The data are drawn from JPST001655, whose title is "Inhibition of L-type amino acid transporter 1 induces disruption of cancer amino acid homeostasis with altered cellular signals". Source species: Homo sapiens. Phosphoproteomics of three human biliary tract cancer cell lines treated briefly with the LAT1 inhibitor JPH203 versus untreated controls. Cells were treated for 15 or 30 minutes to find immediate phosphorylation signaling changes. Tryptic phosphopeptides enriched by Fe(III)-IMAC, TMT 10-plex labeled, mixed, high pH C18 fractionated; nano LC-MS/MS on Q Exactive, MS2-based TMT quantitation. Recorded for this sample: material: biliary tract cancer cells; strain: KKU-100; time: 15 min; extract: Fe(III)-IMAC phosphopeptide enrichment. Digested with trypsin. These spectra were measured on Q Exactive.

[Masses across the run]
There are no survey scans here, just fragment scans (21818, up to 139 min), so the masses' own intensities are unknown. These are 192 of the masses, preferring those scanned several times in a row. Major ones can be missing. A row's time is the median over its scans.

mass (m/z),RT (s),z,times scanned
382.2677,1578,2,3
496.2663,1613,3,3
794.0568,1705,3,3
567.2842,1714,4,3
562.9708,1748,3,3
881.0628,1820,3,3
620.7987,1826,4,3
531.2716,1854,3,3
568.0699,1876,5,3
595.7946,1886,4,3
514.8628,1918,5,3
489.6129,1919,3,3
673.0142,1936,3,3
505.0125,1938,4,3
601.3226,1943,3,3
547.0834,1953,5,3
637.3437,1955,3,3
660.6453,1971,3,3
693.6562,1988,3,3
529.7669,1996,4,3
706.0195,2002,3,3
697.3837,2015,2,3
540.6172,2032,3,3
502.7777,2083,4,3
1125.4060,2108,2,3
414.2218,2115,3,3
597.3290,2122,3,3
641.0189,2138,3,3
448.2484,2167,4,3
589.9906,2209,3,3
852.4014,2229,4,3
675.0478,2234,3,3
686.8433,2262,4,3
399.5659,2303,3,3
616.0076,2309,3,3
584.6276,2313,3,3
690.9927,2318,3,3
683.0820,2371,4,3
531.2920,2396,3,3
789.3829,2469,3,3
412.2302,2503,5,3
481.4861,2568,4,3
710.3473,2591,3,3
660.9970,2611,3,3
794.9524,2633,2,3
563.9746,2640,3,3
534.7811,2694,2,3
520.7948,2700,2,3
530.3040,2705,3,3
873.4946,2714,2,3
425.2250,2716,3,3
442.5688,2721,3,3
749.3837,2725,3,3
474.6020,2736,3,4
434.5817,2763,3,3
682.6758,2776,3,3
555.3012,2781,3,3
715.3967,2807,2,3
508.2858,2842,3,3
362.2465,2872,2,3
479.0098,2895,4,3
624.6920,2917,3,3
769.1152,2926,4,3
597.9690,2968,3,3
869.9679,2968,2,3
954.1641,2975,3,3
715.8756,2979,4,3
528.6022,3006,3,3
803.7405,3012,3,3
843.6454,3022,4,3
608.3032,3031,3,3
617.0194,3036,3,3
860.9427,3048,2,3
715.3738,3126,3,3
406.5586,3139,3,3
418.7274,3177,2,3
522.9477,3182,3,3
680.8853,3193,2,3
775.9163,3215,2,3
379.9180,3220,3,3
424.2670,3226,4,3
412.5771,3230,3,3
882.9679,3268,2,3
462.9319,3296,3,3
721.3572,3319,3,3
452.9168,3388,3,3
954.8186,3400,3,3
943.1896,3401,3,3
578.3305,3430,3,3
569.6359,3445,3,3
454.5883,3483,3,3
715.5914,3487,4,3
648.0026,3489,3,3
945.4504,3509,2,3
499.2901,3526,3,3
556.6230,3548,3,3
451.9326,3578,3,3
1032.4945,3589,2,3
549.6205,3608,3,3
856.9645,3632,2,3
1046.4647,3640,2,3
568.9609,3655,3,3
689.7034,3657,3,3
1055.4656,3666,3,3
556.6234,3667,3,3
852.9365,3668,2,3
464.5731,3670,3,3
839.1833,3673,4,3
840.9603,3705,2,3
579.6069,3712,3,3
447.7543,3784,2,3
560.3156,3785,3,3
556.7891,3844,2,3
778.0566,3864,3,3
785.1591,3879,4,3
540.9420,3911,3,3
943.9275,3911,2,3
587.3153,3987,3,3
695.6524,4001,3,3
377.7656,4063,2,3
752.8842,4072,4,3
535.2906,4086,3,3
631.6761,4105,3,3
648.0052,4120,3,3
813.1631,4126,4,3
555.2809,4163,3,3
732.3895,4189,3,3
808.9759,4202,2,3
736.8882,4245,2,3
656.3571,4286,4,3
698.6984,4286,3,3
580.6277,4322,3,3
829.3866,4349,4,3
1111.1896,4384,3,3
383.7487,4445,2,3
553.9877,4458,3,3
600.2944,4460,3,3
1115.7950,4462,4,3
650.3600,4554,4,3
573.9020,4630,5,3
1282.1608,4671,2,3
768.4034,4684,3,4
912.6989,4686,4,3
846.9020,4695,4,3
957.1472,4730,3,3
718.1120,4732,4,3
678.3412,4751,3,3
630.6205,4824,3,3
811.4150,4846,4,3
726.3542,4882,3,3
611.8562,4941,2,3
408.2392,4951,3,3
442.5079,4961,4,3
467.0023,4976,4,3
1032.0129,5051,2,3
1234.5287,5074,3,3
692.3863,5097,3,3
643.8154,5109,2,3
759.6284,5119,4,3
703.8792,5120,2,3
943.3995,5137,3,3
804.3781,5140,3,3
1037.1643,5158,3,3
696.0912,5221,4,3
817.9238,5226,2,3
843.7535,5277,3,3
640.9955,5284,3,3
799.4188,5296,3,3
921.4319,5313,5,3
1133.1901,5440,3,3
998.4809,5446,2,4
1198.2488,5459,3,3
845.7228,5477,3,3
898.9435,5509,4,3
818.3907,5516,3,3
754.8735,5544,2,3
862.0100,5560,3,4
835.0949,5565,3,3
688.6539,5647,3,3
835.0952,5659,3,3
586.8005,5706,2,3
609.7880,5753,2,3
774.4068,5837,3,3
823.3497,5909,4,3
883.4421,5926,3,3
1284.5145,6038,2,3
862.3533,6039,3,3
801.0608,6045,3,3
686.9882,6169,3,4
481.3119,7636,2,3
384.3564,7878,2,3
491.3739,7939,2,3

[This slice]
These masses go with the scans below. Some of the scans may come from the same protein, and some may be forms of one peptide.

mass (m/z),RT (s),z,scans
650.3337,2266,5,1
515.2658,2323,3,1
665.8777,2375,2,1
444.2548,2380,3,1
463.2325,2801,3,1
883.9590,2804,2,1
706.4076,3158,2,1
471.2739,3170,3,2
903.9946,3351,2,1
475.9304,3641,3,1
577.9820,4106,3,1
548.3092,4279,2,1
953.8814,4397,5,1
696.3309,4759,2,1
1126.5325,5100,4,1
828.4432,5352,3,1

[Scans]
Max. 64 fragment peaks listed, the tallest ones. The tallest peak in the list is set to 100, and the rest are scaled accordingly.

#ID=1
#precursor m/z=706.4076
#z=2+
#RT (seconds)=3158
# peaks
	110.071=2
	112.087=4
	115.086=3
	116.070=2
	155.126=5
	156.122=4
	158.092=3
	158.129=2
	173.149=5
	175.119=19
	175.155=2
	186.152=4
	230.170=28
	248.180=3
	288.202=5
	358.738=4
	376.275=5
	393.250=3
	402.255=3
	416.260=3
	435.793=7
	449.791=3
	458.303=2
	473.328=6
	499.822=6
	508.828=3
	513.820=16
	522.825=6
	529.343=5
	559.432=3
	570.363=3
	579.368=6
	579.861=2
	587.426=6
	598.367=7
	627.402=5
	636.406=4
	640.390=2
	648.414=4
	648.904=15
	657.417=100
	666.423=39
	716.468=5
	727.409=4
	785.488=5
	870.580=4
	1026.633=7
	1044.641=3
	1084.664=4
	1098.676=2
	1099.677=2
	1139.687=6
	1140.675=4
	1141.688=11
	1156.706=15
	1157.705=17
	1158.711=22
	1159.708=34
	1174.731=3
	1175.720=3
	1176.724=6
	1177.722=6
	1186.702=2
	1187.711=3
Putative peptide: (+229.16)-K(+229.16)ES(+79.97)IQLR
Assignment confidence: firm
Source protein: Macrophage-stimulating protein receptor (MST1R, Q04912)
Identified fragments: {"657.417": "p-H3PO4++", "230.170": "tag ion", "175.119": "y1+", "513.820": "b5-H3PO4++", "1026.633": "b5-H3PO4+", "598.367": "y5-H3PO4+", "587.426": "b1+", "529.343": "y4+", "716.468": "b2+", "288.202": "y2+", "785.488": "b3-H3PO4+", "727.409": "y6-H3PO4+", "112.087": "immonium R-NH3", "158.092": "y1-NH3+", "570.363": "b6-H3PO4++", "449.791": "b4-H3PO4++", "416.260": "y3+", "559.432": "a1+"}

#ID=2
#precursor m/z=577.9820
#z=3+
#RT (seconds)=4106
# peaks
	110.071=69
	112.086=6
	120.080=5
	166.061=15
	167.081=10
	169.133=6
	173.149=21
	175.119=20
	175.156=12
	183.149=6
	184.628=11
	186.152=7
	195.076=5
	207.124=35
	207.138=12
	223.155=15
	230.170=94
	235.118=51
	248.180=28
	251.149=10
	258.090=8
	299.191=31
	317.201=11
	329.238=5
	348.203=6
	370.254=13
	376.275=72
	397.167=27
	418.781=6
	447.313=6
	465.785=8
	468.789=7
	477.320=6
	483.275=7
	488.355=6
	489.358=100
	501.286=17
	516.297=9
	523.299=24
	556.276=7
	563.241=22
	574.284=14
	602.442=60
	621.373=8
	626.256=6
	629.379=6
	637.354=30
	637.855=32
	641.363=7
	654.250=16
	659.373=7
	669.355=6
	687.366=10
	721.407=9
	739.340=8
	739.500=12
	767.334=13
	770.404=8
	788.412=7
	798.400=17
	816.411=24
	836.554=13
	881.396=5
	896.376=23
Putative peptide: (+229.16)-S(+79.97)PC(+57.02)LEPHILK(+229.16)
Assignment confidence: firm
Source protein: Probable ribonuclease ZC3H12C (ZC3H12C, Q9C0D7)
Identified fragments: {"489.358": "y2+", "230.170": "tag ion", "376.275": "y1+", "110.071": "immonium H", "602.442": "y3+", "397.167": "b1+", "896.376": "b5+", "798.400": "b5-H3PO4+", "654.250": "b3+", "836.554": "y5+", "767.334": "b4+", "370.254": "y4++", "739.500": "y4+", "739.340": "a4+", "556.276": "b3-H3PO4+", "659.373": "y9-H2O++", "626.256": "a3+", "669.355": "b4-H3PO4+", "348.203": "PHI internal", "418.781": "y5++"}

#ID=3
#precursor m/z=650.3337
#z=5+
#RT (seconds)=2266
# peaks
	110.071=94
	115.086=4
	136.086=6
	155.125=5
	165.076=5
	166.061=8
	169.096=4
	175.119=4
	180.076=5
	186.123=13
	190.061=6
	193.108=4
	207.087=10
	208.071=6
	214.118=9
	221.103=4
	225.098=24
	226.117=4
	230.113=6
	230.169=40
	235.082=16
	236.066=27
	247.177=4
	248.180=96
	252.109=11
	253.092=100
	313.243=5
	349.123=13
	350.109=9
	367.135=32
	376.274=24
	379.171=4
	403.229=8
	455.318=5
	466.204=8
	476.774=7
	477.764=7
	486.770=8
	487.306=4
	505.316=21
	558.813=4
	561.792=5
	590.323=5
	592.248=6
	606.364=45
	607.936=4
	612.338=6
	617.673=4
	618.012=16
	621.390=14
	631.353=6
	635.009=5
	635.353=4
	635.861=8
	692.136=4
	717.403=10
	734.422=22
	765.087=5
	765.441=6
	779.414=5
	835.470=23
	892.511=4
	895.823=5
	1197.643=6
Putative peptide: (+229.16)-DHNVGS(+79.97)PPK(+229.16)SPTHASPQHTQTEK(+229.16)
Assignment confidence: tentative
Close rivals: (+229.16)-DHNVGSPPK(+229.16)SPTHAS(+79.97)PQHTQTEK(+229.16) (speculative); (+229.16)-DHNVGSPPK(+229.16)S(+79.97)PTHASPQHTQTEK(+229.16) (speculative)
The doubt is over which residue is modified.
Source protein: Bridge-like lipid transfer protein family member 3B (BLTP3B, A0JNW5)
Identified fragments for the first candidate: {"110.071": "immonium H", "606.364": "y3+", "230.169": "tag ion", "376.274": "y1+", "835.470": "y5+", "734.422": "y4+", "505.316": "y2+", "717.403": "y4-NH3+", "486.770": "y6++", "477.764": "y6-H2O++", "1197.643": "y8+", "590.323": "y8-H2O++", "487.306": "y2-H2O+"}

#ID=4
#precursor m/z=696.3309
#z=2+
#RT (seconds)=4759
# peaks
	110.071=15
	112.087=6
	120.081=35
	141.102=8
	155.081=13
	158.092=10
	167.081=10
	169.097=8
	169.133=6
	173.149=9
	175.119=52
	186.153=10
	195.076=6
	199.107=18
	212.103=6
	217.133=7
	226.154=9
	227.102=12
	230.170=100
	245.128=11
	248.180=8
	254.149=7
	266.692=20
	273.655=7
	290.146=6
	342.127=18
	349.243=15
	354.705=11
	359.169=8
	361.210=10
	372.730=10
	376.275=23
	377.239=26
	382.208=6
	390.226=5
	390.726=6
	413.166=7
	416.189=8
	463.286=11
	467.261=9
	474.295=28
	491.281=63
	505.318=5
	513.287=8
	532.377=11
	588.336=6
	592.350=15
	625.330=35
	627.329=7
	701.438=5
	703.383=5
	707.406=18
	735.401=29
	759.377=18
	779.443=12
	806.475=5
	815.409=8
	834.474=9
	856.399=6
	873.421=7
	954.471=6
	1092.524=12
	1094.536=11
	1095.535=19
Putative peptide: (+229.16)-FNPFVTS(+79.97)DR
Assignment confidence: good
Close rivals: (+229.16)-FNPFVT(+79.97)SDR (speculative)
The doubt is over which residue is modified.
Source protein: Large ribosomal subunit protein uL24 (RPL26, P61254) (or a close relative)
Identified fragments for the first candidate: {"230.170": "tag ion", "491.281": "b2+", "175.119": "y1+", "120.081": "immonium F", "735.401": "b4+", "377.239": "b1+", "707.406": "a4+", "349.243": "a1+", "463.286": "a2+", "158.092": "y1-NH3+", "834.474": "b5+", "359.169": "y3-H3PO4+", "290.146": "y2+", "112.087": "immonium R-NH3", "588.336": "b3+", "806.475": "a5+"}

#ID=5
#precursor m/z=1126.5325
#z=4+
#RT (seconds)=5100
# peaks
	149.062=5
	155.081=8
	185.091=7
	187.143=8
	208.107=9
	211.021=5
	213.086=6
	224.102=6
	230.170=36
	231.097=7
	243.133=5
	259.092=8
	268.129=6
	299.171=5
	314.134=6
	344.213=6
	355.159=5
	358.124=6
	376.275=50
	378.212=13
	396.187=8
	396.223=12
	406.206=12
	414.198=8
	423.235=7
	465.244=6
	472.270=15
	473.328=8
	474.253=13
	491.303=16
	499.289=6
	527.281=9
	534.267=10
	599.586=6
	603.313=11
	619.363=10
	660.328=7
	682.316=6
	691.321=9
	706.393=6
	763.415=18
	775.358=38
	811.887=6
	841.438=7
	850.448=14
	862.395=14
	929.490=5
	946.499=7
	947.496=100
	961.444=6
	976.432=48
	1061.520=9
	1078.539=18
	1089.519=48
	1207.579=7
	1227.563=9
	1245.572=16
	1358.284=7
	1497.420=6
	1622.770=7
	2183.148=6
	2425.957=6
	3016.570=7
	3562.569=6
Putative peptide: (+229.16)-NQMGDSNISS(+79.97)PGLQPSTQLSNLGSTETLEEMPSGSQDK(+229.16)
Assignment confidence: tentative
Close rivals: (+229.16)-NQMGDSNIS(+79.97)SPGLQPSTQLSNLGSTETLEEMPSGSQDK(+229.16) (speculative); (+229.16)-NQMGDSNISSPGLQPS(+79.97)TQLSNLGSTETLEEMPSGSQDK(+229.16) (speculative); (+229.16)-NQMGDSNISSPGLQPSTQLS(+79.97)NLGSTETLEEMPSGSQDK(+229.16) (speculative)
The doubt is over which residue is modified.
Source protein: mRNA-decapping enzyme 1A (DCP1A, Q9NPI6), if the peptide is right
Identified fragments for the first candidate: {"947.496": "y7+", "376.275": "y1+", "976.432": "b7+", "1089.519": "b8+", "775.358": "b5+", "230.170": "tag ion", "763.415": "y5+", "1078.539": "y8+", "1245.572": "b10-H3PO4+", "491.303": "y2+", "472.270": "b2+", "850.448": "y6+", "862.395": "b6+", "474.253": "y7++", "396.223": "PGLQ internal", "603.313": "b3+", "619.363": "y3+", "527.281": "PSTQL internal", "1061.520": "y8-NH3+", "414.198": "QPST internal", "259.092": "EE internal", "155.081": "PG internal", "185.091": "PS internal", "660.328": "b4+", "1207.579": "y9+", "231.097": "TE internal", "213.086": "TE-H2O internal", "344.213": "b1+", "465.244": "y7-H2O++", "706.393": "y4+", "299.171": "GLQ internal", "929.490": "y7-H2O+", "243.133": "LE internal"}

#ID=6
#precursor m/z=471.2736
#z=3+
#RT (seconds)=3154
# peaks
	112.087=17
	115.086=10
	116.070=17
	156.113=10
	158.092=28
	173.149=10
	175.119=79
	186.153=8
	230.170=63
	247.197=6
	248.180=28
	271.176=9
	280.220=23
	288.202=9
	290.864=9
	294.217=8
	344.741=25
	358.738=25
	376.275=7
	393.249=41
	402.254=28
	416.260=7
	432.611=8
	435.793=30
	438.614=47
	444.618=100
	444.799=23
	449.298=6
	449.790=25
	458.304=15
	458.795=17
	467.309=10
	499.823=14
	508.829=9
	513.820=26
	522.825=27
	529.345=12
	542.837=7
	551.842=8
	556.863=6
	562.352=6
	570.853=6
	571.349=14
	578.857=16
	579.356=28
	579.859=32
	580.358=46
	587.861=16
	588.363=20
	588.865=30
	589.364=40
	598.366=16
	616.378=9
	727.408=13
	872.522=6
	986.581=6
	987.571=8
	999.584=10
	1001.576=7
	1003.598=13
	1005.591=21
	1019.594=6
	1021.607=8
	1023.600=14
The same neutral mass as scan 1, in a different charge state and at about the same time. Shared peaks include scan 1's y1+, y2+, y3+ and y4+.
Putative peptide: (+229.16)-K(+229.16)ES(+79.97)IQLR
Assignment confidence: firm
Source protein: Macrophage-stimulating protein receptor (MST1R, Q04912)
Identified fragments: {"175.119": "y1+", "230.170": "tag ion", "438.614": "p-H3PO4+++", "393.249": "b3-H3PO4++", "158.092": "y1-NH3+", "513.820": "b5-H3PO4++", "358.738": "b2++", "449.790": "b4-H3PO4++", "112.087": "immonium R-NH3", "598.366": "y5-H3PO4+", "727.408": "y6-H3PO4+", "529.345": "y4+", "271.176": "y2-NH3+", "288.202": "y2+", "294.217": "b1++", "416.260": "y3+"}

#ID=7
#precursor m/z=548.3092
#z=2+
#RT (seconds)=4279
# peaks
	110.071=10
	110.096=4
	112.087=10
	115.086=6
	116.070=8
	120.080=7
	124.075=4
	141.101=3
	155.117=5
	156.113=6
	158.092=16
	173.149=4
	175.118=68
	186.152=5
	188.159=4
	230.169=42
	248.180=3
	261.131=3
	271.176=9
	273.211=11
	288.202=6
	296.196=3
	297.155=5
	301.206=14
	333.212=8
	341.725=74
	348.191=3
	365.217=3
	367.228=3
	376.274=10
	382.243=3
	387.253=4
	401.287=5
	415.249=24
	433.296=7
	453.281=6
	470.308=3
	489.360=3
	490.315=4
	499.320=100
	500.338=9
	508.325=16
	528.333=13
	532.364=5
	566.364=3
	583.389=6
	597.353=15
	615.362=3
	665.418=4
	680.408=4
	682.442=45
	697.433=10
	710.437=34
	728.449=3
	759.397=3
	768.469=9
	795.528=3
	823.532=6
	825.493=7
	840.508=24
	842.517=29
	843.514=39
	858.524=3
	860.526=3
Putative peptide: (+229.16)-ANLS(+79.97)LLR
Assignment confidence: firm
Source protein: Splicing factor, proline- and glutamine-rich (SFPQ, P23246)
Identified fragments: {"499.320": "p-H3PO4++", "175.118": "y1+", "230.169": "tag ion", "710.437": "b5-H3PO4+", "415.249": "b2+", "158.092": "y1-NH3+", "597.353": "b4-H3PO4+", "301.206": "b1+", "528.333": "b3+", "273.211": "a1+", "697.433": "y6-H3PO4+", "112.087": "immonium R-NH3", "271.176": "y2-NH3+", "500.338": "a3+", "288.202": "y2+", "583.389": "y5-H3PO4+", "401.287": "y3+", "387.253": "a2+", "470.308": "y4-H3PO4+"}

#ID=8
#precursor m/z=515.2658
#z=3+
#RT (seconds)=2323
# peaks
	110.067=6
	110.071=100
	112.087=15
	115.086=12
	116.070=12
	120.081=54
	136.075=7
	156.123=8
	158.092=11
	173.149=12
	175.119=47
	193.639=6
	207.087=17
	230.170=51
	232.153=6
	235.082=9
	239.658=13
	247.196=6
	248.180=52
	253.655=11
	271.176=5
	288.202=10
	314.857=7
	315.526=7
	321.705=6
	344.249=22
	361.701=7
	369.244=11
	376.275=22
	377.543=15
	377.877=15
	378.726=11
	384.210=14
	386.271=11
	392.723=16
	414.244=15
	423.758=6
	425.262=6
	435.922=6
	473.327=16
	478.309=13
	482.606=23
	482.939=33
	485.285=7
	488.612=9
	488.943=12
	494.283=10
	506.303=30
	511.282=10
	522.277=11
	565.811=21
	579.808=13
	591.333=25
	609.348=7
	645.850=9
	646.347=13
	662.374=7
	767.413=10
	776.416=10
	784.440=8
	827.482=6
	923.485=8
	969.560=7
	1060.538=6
Putative peptide: (+229.16)-RHFNAPS(+79.97)HIR
Assignment confidence: firm
Source protein: Large ribosomal subunit protein uL24 (RPL26, P61254)
Identified fragments: {"110.071": "immonium H", "120.081": "immonium F", "230.170": "tag ion", "175.119": "y1+", "482.939": "p-H3PO4+++ iso1", "506.303": "b2-NH3+", "591.333": "y5-H3PO4+", "482.606": "p-H3PO4+++", "392.723": "b4++", "112.087": "immonium R-NH3", "384.210": "b4-NH3++", "579.808": "b8-H3PO4++", "253.655": "b2-NH3++", "158.092": "y1-NH3+", "386.271": "b1+", "511.282": "b7-H3PO4++", "776.416": "y7-H3PO4+", "494.283": "y4-H3PO4+", "288.202": "y2+", "767.413": "b4-NH3+", "784.440": "b4+", "923.485": "y8-H3PO4+", "662.374": "y6-H3PO4+", "425.262": "y3+", "193.639": "b1++", "1060.538": "y9-H3PO4+", "271.176": "y2-NH3+"}

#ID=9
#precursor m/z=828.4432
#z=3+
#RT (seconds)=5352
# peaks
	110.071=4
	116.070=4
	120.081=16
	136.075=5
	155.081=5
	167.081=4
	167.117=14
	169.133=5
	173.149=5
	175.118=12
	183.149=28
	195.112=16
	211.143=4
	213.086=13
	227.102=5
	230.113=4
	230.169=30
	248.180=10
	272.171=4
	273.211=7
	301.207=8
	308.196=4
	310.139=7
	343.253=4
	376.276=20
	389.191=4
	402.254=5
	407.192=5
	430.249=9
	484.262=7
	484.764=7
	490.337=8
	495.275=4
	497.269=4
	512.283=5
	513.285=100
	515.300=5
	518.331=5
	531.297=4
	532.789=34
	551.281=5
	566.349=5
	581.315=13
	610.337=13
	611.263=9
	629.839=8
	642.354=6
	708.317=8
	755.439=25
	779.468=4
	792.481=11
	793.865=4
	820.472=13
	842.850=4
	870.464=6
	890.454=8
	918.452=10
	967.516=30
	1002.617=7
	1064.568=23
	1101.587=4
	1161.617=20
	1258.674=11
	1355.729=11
Putative peptide: (+229.16)-AET(+79.97)PPLPIPPPPPDIQPLER
Assignment confidence: firm
Source protein: Homeobox and leucine zipper protein Homez (HOMEZ, Q8IX15)
Identified fragments: {"513.285": "b3-H3PO4+", "532.789": "y9++", "967.516": "y8+", "230.169": "tag ion", "183.149": "PL-CO internal", "755.439": "y6+", "1064.568": "y9+", "1161.617": "y10+", "195.112": "PP internal", "167.117": "PP-CO internal", "610.337": "b4-H3PO4+", "820.472": "b6-H3PO4+", "213.086": "PD internal", "581.315": "y10++", "175.118": "y1+", "1355.729": "y12+", "1258.674": "y11+", "918.452": "b6+", "611.263": "b3+", "430.249": "b2+", "890.454": "a6+", "301.207": "b1+", "629.839": "y11++", "708.317": "b4+", "273.211": "a1+", "484.764": "y8++ iso1", "310.139": "PPD internal", "484.262": "y8++", "870.464": "y7+", "642.354": "y5+", "402.254": "a2+", "518.331": "PPLPI internal", "551.281": "PPDIQ internal", "407.192": "PPPD internal", "497.269": "y4-NH3+", "308.196": "PPL internal", "211.143": "PL internal"}

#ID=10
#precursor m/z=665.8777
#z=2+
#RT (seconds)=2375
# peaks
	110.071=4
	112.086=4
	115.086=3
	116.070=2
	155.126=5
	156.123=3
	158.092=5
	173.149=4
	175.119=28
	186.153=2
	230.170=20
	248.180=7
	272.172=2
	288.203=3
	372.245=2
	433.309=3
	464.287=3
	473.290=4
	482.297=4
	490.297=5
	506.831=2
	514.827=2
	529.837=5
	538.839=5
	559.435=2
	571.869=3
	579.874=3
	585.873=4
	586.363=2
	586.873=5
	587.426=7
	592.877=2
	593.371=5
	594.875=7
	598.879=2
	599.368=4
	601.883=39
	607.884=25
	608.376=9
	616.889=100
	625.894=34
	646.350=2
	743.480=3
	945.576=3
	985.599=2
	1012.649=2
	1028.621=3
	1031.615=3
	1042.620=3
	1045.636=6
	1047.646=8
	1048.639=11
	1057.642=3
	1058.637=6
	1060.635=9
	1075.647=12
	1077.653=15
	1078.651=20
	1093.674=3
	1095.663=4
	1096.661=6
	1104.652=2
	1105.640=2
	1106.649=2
Putative peptide: (+229.16)-K(+229.16)SS(+79.97)TTLR
Assignment confidence: fair
Close rivals: (+229.16)-K(+229.16)S(+79.97)STTLR (speculative)
The doubt is over which residue is modified.
Source protein: Serine/threonine-protein kinase D2 (PRKD2, Q9BZL6)
Identified fragments for the first candidate: {"616.889": "p-H3PO4++", "175.119": "y1+", "230.170": "tag ion", "587.426": "b1+", "158.092": "y1-NH3+", "529.837": "b6-H3PO4++", "490.297": "y4+", "473.290": "b5-H3PO4++", "112.086": "immonium R-NH3", "288.203": "y2+", "945.576": "b5-H3PO4+", "743.480": "b3-H3PO4+", "646.350": "y6-H3PO4+", "559.435": "a1+"}

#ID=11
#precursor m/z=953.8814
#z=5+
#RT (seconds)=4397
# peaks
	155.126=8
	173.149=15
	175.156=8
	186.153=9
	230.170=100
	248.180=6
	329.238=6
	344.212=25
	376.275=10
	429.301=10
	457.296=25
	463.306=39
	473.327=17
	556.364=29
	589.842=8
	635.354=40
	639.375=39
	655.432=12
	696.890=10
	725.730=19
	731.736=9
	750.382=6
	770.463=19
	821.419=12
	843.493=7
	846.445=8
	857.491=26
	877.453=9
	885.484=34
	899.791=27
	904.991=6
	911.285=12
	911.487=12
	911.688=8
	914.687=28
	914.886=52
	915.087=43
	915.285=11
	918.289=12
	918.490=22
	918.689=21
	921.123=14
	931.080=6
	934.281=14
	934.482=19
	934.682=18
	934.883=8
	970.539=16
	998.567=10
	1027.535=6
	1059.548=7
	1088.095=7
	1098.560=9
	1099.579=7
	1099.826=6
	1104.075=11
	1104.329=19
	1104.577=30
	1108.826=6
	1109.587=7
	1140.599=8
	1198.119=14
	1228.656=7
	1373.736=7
Putative peptide: (+229.16)-NIVVDDITEQK(+229.16)PEPQDDGK(+229.16)S(+79.97)TES(+79.97)DVK(+229.16)ADGDSK(+229.16)
Assignment confidence: tentative
Close rivals: (+229.16)-NIVVDDITEQK(+229.16)PEPQDDGK(+229.16)S(+79.97)T(+79.97)ESDVK(+229.16)ADGDSK(+229.16) (tentative); (+229.16)-NIVVDDITEQK(+229.16)PEPQDDGK(+229.16)ST(+79.97)ES(+79.97)DVK(+229.16)ADGDSK(+229.16) (speculative)
The doubt is over which residue is modified.
Source protein: Ribosomal biogenesis protein LAS1L (LAS1L, Q9Y4W2)
Identified fragments for the first candidate: {"230.170": "tag ion", "635.354": "y4+", "463.306": "y2+", "639.375": "y8++", "885.484": "b6+", "556.364": "b3+", "857.491": "b11++", "344.212": "b1+", "457.296": "b2+", "934.482": "p-H3PO4^5 iso1", "770.463": "b5+", "934.682": "p-H3PO4^5 iso2", "970.539": "b13++", "934.281": "p-H3PO4^5", "1198.119": "b17++", "655.432": "b4+", "821.419": "y6+", "998.567": "b7+", "429.301": "a2+", "376.275": "y1+", "696.890": "y9++", "846.445": "y12-H3PO4++", "1140.599": "b16++", "589.842": "y7++", "934.883": "p-H3PO4^5 iso3", "1228.656": "b9+", "750.382": "y5+"}

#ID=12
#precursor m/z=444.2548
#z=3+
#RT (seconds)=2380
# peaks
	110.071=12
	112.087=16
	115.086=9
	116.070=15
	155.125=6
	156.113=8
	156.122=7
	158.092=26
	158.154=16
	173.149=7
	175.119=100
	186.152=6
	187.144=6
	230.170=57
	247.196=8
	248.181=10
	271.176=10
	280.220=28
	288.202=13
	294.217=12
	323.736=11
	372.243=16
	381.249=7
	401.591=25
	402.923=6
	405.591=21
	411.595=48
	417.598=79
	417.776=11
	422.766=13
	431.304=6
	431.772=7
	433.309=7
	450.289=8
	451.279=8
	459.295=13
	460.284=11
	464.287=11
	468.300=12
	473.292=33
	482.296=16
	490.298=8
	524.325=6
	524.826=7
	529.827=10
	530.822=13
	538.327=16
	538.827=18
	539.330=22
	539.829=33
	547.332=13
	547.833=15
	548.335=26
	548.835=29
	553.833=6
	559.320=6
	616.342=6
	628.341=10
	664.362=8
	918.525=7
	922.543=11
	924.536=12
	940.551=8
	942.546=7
Putative peptide: (+229.16)-K(+229.16)SS(+79.97)TTLR
Assignment confidence: good
Close rivals: (+229.16)-K(+229.16)S(+79.97)STTLR (speculative)
The doubt is over which residue is modified.
Source protein: Serine/threonine-protein kinase D2 (PRKD2, Q9BZL6)
Identified fragments for the first candidate: {"175.119": "y1+", "230.170": "tag ion", "411.595": "p-H3PO4+++", "473.292": "b5-H3PO4++", "158.092": "y1-NH3+", "112.087": "immonium R-NH3", "372.243": "b3-H3PO4++", "288.202": "y2+", "422.766": "b4-H3PO4++", "294.217": "b1++", "529.827": "b6-H3PO4++", "271.176": "y2-NH3+", "490.298": "y4+", "559.320": "y5-H3PO4+"}

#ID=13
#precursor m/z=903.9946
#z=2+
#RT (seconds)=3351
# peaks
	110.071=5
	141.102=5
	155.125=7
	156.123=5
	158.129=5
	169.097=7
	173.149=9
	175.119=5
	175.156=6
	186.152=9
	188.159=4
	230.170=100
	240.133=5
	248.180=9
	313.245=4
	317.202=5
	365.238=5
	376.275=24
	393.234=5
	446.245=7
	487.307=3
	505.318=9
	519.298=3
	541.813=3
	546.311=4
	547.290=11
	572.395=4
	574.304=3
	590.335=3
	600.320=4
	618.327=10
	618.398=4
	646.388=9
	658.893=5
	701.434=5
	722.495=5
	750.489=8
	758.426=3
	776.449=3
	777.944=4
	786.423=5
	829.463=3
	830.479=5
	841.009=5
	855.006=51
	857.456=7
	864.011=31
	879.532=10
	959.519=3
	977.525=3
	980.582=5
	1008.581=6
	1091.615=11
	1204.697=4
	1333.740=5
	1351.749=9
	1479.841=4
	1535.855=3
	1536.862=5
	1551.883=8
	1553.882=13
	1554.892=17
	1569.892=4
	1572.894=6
Putative peptide: (+229.16)-YK(+229.16)EET(+79.97)IEK(+229.16)
Assignment confidence: firm
Source protein: Large ribosomal subunit protein uL24 (RPL26, P61254)
Identified fragments: {"230.170": "tag ion", "855.006": "p-H3PO4++", "376.275": "y1+", "1091.615": "b5-H3PO4+", "879.532": "b3+", "505.318": "y2+", "750.489": "b2+", "1008.581": "b4+", "393.234": "b1+", "658.893": "y7-H3PO4++", "1333.740": "b7-H3PO4+", "830.479": "y5-H3PO4+", "701.434": "y4-H3PO4+", "365.238": "a1+", "722.495": "a2+", "980.582": "a4+", "546.311": "b5-H3PO4++", "618.398": "y3+", "1204.697": "b6-H3PO4+", "487.307": "y2-H2O+", "959.519": "y6-H3PO4+"}

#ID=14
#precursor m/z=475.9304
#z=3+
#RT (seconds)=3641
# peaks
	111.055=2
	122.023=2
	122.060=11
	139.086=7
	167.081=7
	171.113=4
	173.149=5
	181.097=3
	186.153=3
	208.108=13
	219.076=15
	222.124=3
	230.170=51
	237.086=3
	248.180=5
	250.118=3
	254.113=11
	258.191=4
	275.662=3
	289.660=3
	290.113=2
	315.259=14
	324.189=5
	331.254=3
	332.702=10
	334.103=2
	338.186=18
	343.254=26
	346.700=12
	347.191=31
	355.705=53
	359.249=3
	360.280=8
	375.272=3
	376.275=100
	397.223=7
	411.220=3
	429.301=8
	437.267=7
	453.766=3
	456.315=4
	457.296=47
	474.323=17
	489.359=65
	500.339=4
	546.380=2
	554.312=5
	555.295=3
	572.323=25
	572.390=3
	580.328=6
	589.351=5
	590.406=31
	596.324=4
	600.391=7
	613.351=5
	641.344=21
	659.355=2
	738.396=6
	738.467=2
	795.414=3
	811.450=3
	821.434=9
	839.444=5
Putative peptide: (+229.16)-LNDS(+79.97)PTLK(+229.16)
Assignment confidence: firm
Source protein: Histone-lysine N-methyltransferase SETD2 (SETD2, Q9BYW2)
Identified fragments: {"376.275": "y1+", "489.359": "y2+", "230.170": "tag ion", "457.296": "b2+", "590.406": "y3+", "343.254": "b1+", "572.323": "b3+", "641.344": "b4-H3PO4+", "315.259": "a1+", "429.301": "a2+", "738.396": "b5-H3PO4+", "554.312": "b3-H2O+", "839.444": "b6-H3PO4+", "572.390": "y3-H2O+", "555.295": "b3-NH3+", "359.249": "y1-NH3+"}

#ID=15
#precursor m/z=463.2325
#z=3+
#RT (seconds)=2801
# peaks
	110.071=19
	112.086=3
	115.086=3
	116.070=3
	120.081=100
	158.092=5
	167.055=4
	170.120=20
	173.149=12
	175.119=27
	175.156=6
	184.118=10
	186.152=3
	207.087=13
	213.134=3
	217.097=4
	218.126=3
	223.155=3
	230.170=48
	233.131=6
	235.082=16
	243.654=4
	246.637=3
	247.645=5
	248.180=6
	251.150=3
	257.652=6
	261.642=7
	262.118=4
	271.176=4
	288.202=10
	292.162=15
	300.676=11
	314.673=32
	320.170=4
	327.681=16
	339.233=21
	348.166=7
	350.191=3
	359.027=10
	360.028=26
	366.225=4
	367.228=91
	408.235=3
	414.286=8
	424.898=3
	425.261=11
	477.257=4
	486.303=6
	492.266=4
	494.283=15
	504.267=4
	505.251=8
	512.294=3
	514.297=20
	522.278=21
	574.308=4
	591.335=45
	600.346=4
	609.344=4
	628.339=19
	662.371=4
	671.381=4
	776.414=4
Compared with scan 8, the neutral mass is about 156.10 Da lighter. Recurring here: that scan's y1+, y2+ and y3+. Moved by the same mass, divided by the ion's charge: that scan's b4+ to 628.339 (b3+ here), b4++ to 314.673 (b3++ here).
Putative peptide: (+229.16)-HFNAPS(+79.97)HIR
Assignment confidence: firm
Source protein: Large ribosomal subunit protein uL24 (RPL26, P61254)
Identified fragments: {"120.081": "immonium F", "367.228": "b1+", "230.170": "tag ion", "591.335": "y5-H3PO4+", "314.673": "b3++", "175.119": "y1+", "339.233": "a1+", "514.297": "b2+", "628.339": "b3+", "110.071": "immonium H", "494.283": "y4-H3PO4+", "425.261": "y3+", "184.118": "b1++", "288.202": "y2+", "486.303": "a2+", "257.652": "b2++", "247.645": "y4-H3PO4++", "158.092": "y1-NH3+", "262.118": "FN internal", "662.371": "y6-H3PO4+", "600.346": "a3+", "271.176": "y2-NH3+", "776.414": "y7-H3PO4+", "223.155": "HI-CO internal", "251.150": "HI internal", "350.191": "b4++", "408.235": "y3-NH3+", "112.086": "immonium R-NH3", "213.134": "y3++"}

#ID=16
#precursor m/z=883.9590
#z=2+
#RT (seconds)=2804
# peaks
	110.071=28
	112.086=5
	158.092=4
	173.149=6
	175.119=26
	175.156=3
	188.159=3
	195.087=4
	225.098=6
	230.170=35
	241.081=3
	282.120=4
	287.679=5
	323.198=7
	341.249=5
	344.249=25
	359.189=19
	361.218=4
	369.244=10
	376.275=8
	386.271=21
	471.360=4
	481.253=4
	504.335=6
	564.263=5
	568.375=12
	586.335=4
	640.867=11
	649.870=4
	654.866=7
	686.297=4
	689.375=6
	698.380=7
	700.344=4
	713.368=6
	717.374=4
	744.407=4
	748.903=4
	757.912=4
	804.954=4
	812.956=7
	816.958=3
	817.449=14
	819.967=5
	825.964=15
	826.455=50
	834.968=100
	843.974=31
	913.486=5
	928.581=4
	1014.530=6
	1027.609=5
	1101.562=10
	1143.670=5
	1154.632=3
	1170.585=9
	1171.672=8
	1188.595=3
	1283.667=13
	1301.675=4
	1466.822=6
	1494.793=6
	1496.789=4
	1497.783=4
Putative peptide: (+229.16)-RLS(+79.97)STSLASGHSVR
Assignment confidence: good
Source protein: Serine/threonine-protein kinase D2 (PRKD2, Q9BZL6)
Identified fragments: {"834.968": "p-H3PO4++", "826.455": "y8+", "230.170": "tag ion", "110.071": "immonium H", "175.119": "y1+", "386.271": "b1+", "359.189": "SLAS internal", "1283.667": "y13-H3PO4+", "568.375": "b3-H3PO4+", "1101.562": "y11+", "1170.585": "y12-H3PO4+", "1171.672": "b10-H3PO4+", "698.380": "b12-H3PO4++", "654.866": "b11-H3PO4++", "225.098": "HS internal", "713.368": "y7+", "1014.530": "y10+", "112.086": "immonium R-NH3", "1027.609": "b8-H3PO4+", "913.486": "y9+", "471.360": "a2+", "195.087": "GH internal", "282.120": "SGH internal", "586.335": "b10-H3PO4++", "158.092": "y1-NH3+", "481.253": "y4-NH3+", "361.218": "y3+"}

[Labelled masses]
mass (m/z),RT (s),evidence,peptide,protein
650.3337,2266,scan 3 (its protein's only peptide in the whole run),(+229.16)-DHNVGS(+79.97)PPK(+229.16)SPTHASPQHTQTEK(+229.16) (site uncertain),BLTP3B (rests on one peptide)
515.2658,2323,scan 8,(+229.16)-RHFNAPS(+79.97)HIR,RPL26
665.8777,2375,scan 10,(+229.16)-K(+229.16)SS(+79.97)TTLR (site uncertain),PRKD2
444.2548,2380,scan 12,(+229.16)-K(+229.16)SS(+79.97)TTLR (site uncertain),PRKD2
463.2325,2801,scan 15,(+229.16)-HFNAPS(+79.97)HIR,RPL26
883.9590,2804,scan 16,(+229.16)-RLS(+79.97)STSLASGHSVR,PRKD2
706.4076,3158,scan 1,(+229.16)-K(+229.16)ES(+79.97)IQLR,MST1R
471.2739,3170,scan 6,(+229.16)-K(+229.16)ES(+79.97)IQLR,MST1R
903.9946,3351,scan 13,(+229.16)-YK(+229.16)EET(+79.97)IEK(+229.16),RPL26
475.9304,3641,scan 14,(+229.16)-LNDS(+79.97)PTLK(+229.16),SETD2
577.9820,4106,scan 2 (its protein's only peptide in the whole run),(+229.16)-S(+79.97)PC(+57.02)LEPHILK(+229.16),ZC3H12C (rests on one peptide)
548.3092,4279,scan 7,(+229.16)-ANLS(+79.97)LLR,SFPQ
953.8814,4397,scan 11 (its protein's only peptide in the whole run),(+229.16)-NIVVDDITEQK(+229.16)PEPQDDGK(+229.16)S(+79.97)TES(+79.97)DVK(+229.16)ADGDSK(+229.16) (site uncertain),LAS1L (rests on one peptide)
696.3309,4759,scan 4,(+229.16)-FNPFVTS(+79.97)DR (site uncertain),RPL26 (or a close relative)
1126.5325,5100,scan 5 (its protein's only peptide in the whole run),(+229.16)-NQMGDSNISS(+79.97)PGLQPSTQLSNLGSTETLEEMPSGSQDK(+229.16) (uncertain),"DCP1A, if the peptide is right (rests on one peptide)"
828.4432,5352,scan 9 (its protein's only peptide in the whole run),(+229.16)-AET(+79.97)PPLPIPPPPPDIQPLER,HOMEZ (rests on one peptide)

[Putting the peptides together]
- Scans 4, 8, 13 and 15: 4 peptides of Large ribosomal subunit protein uL24 (RPL26, P61254). These scans cover residues 3-11, 17-26 and 135-142 of its 145 residues. 1 of the peptides could also come from a close relative.
- Scans 10, 12 and 16: 2 peptides of Serine/threonine-protein kinase D2 (PRKD2, Q9BZL6). These scans cover residues 195-208 and 394-400 of its 878 residues.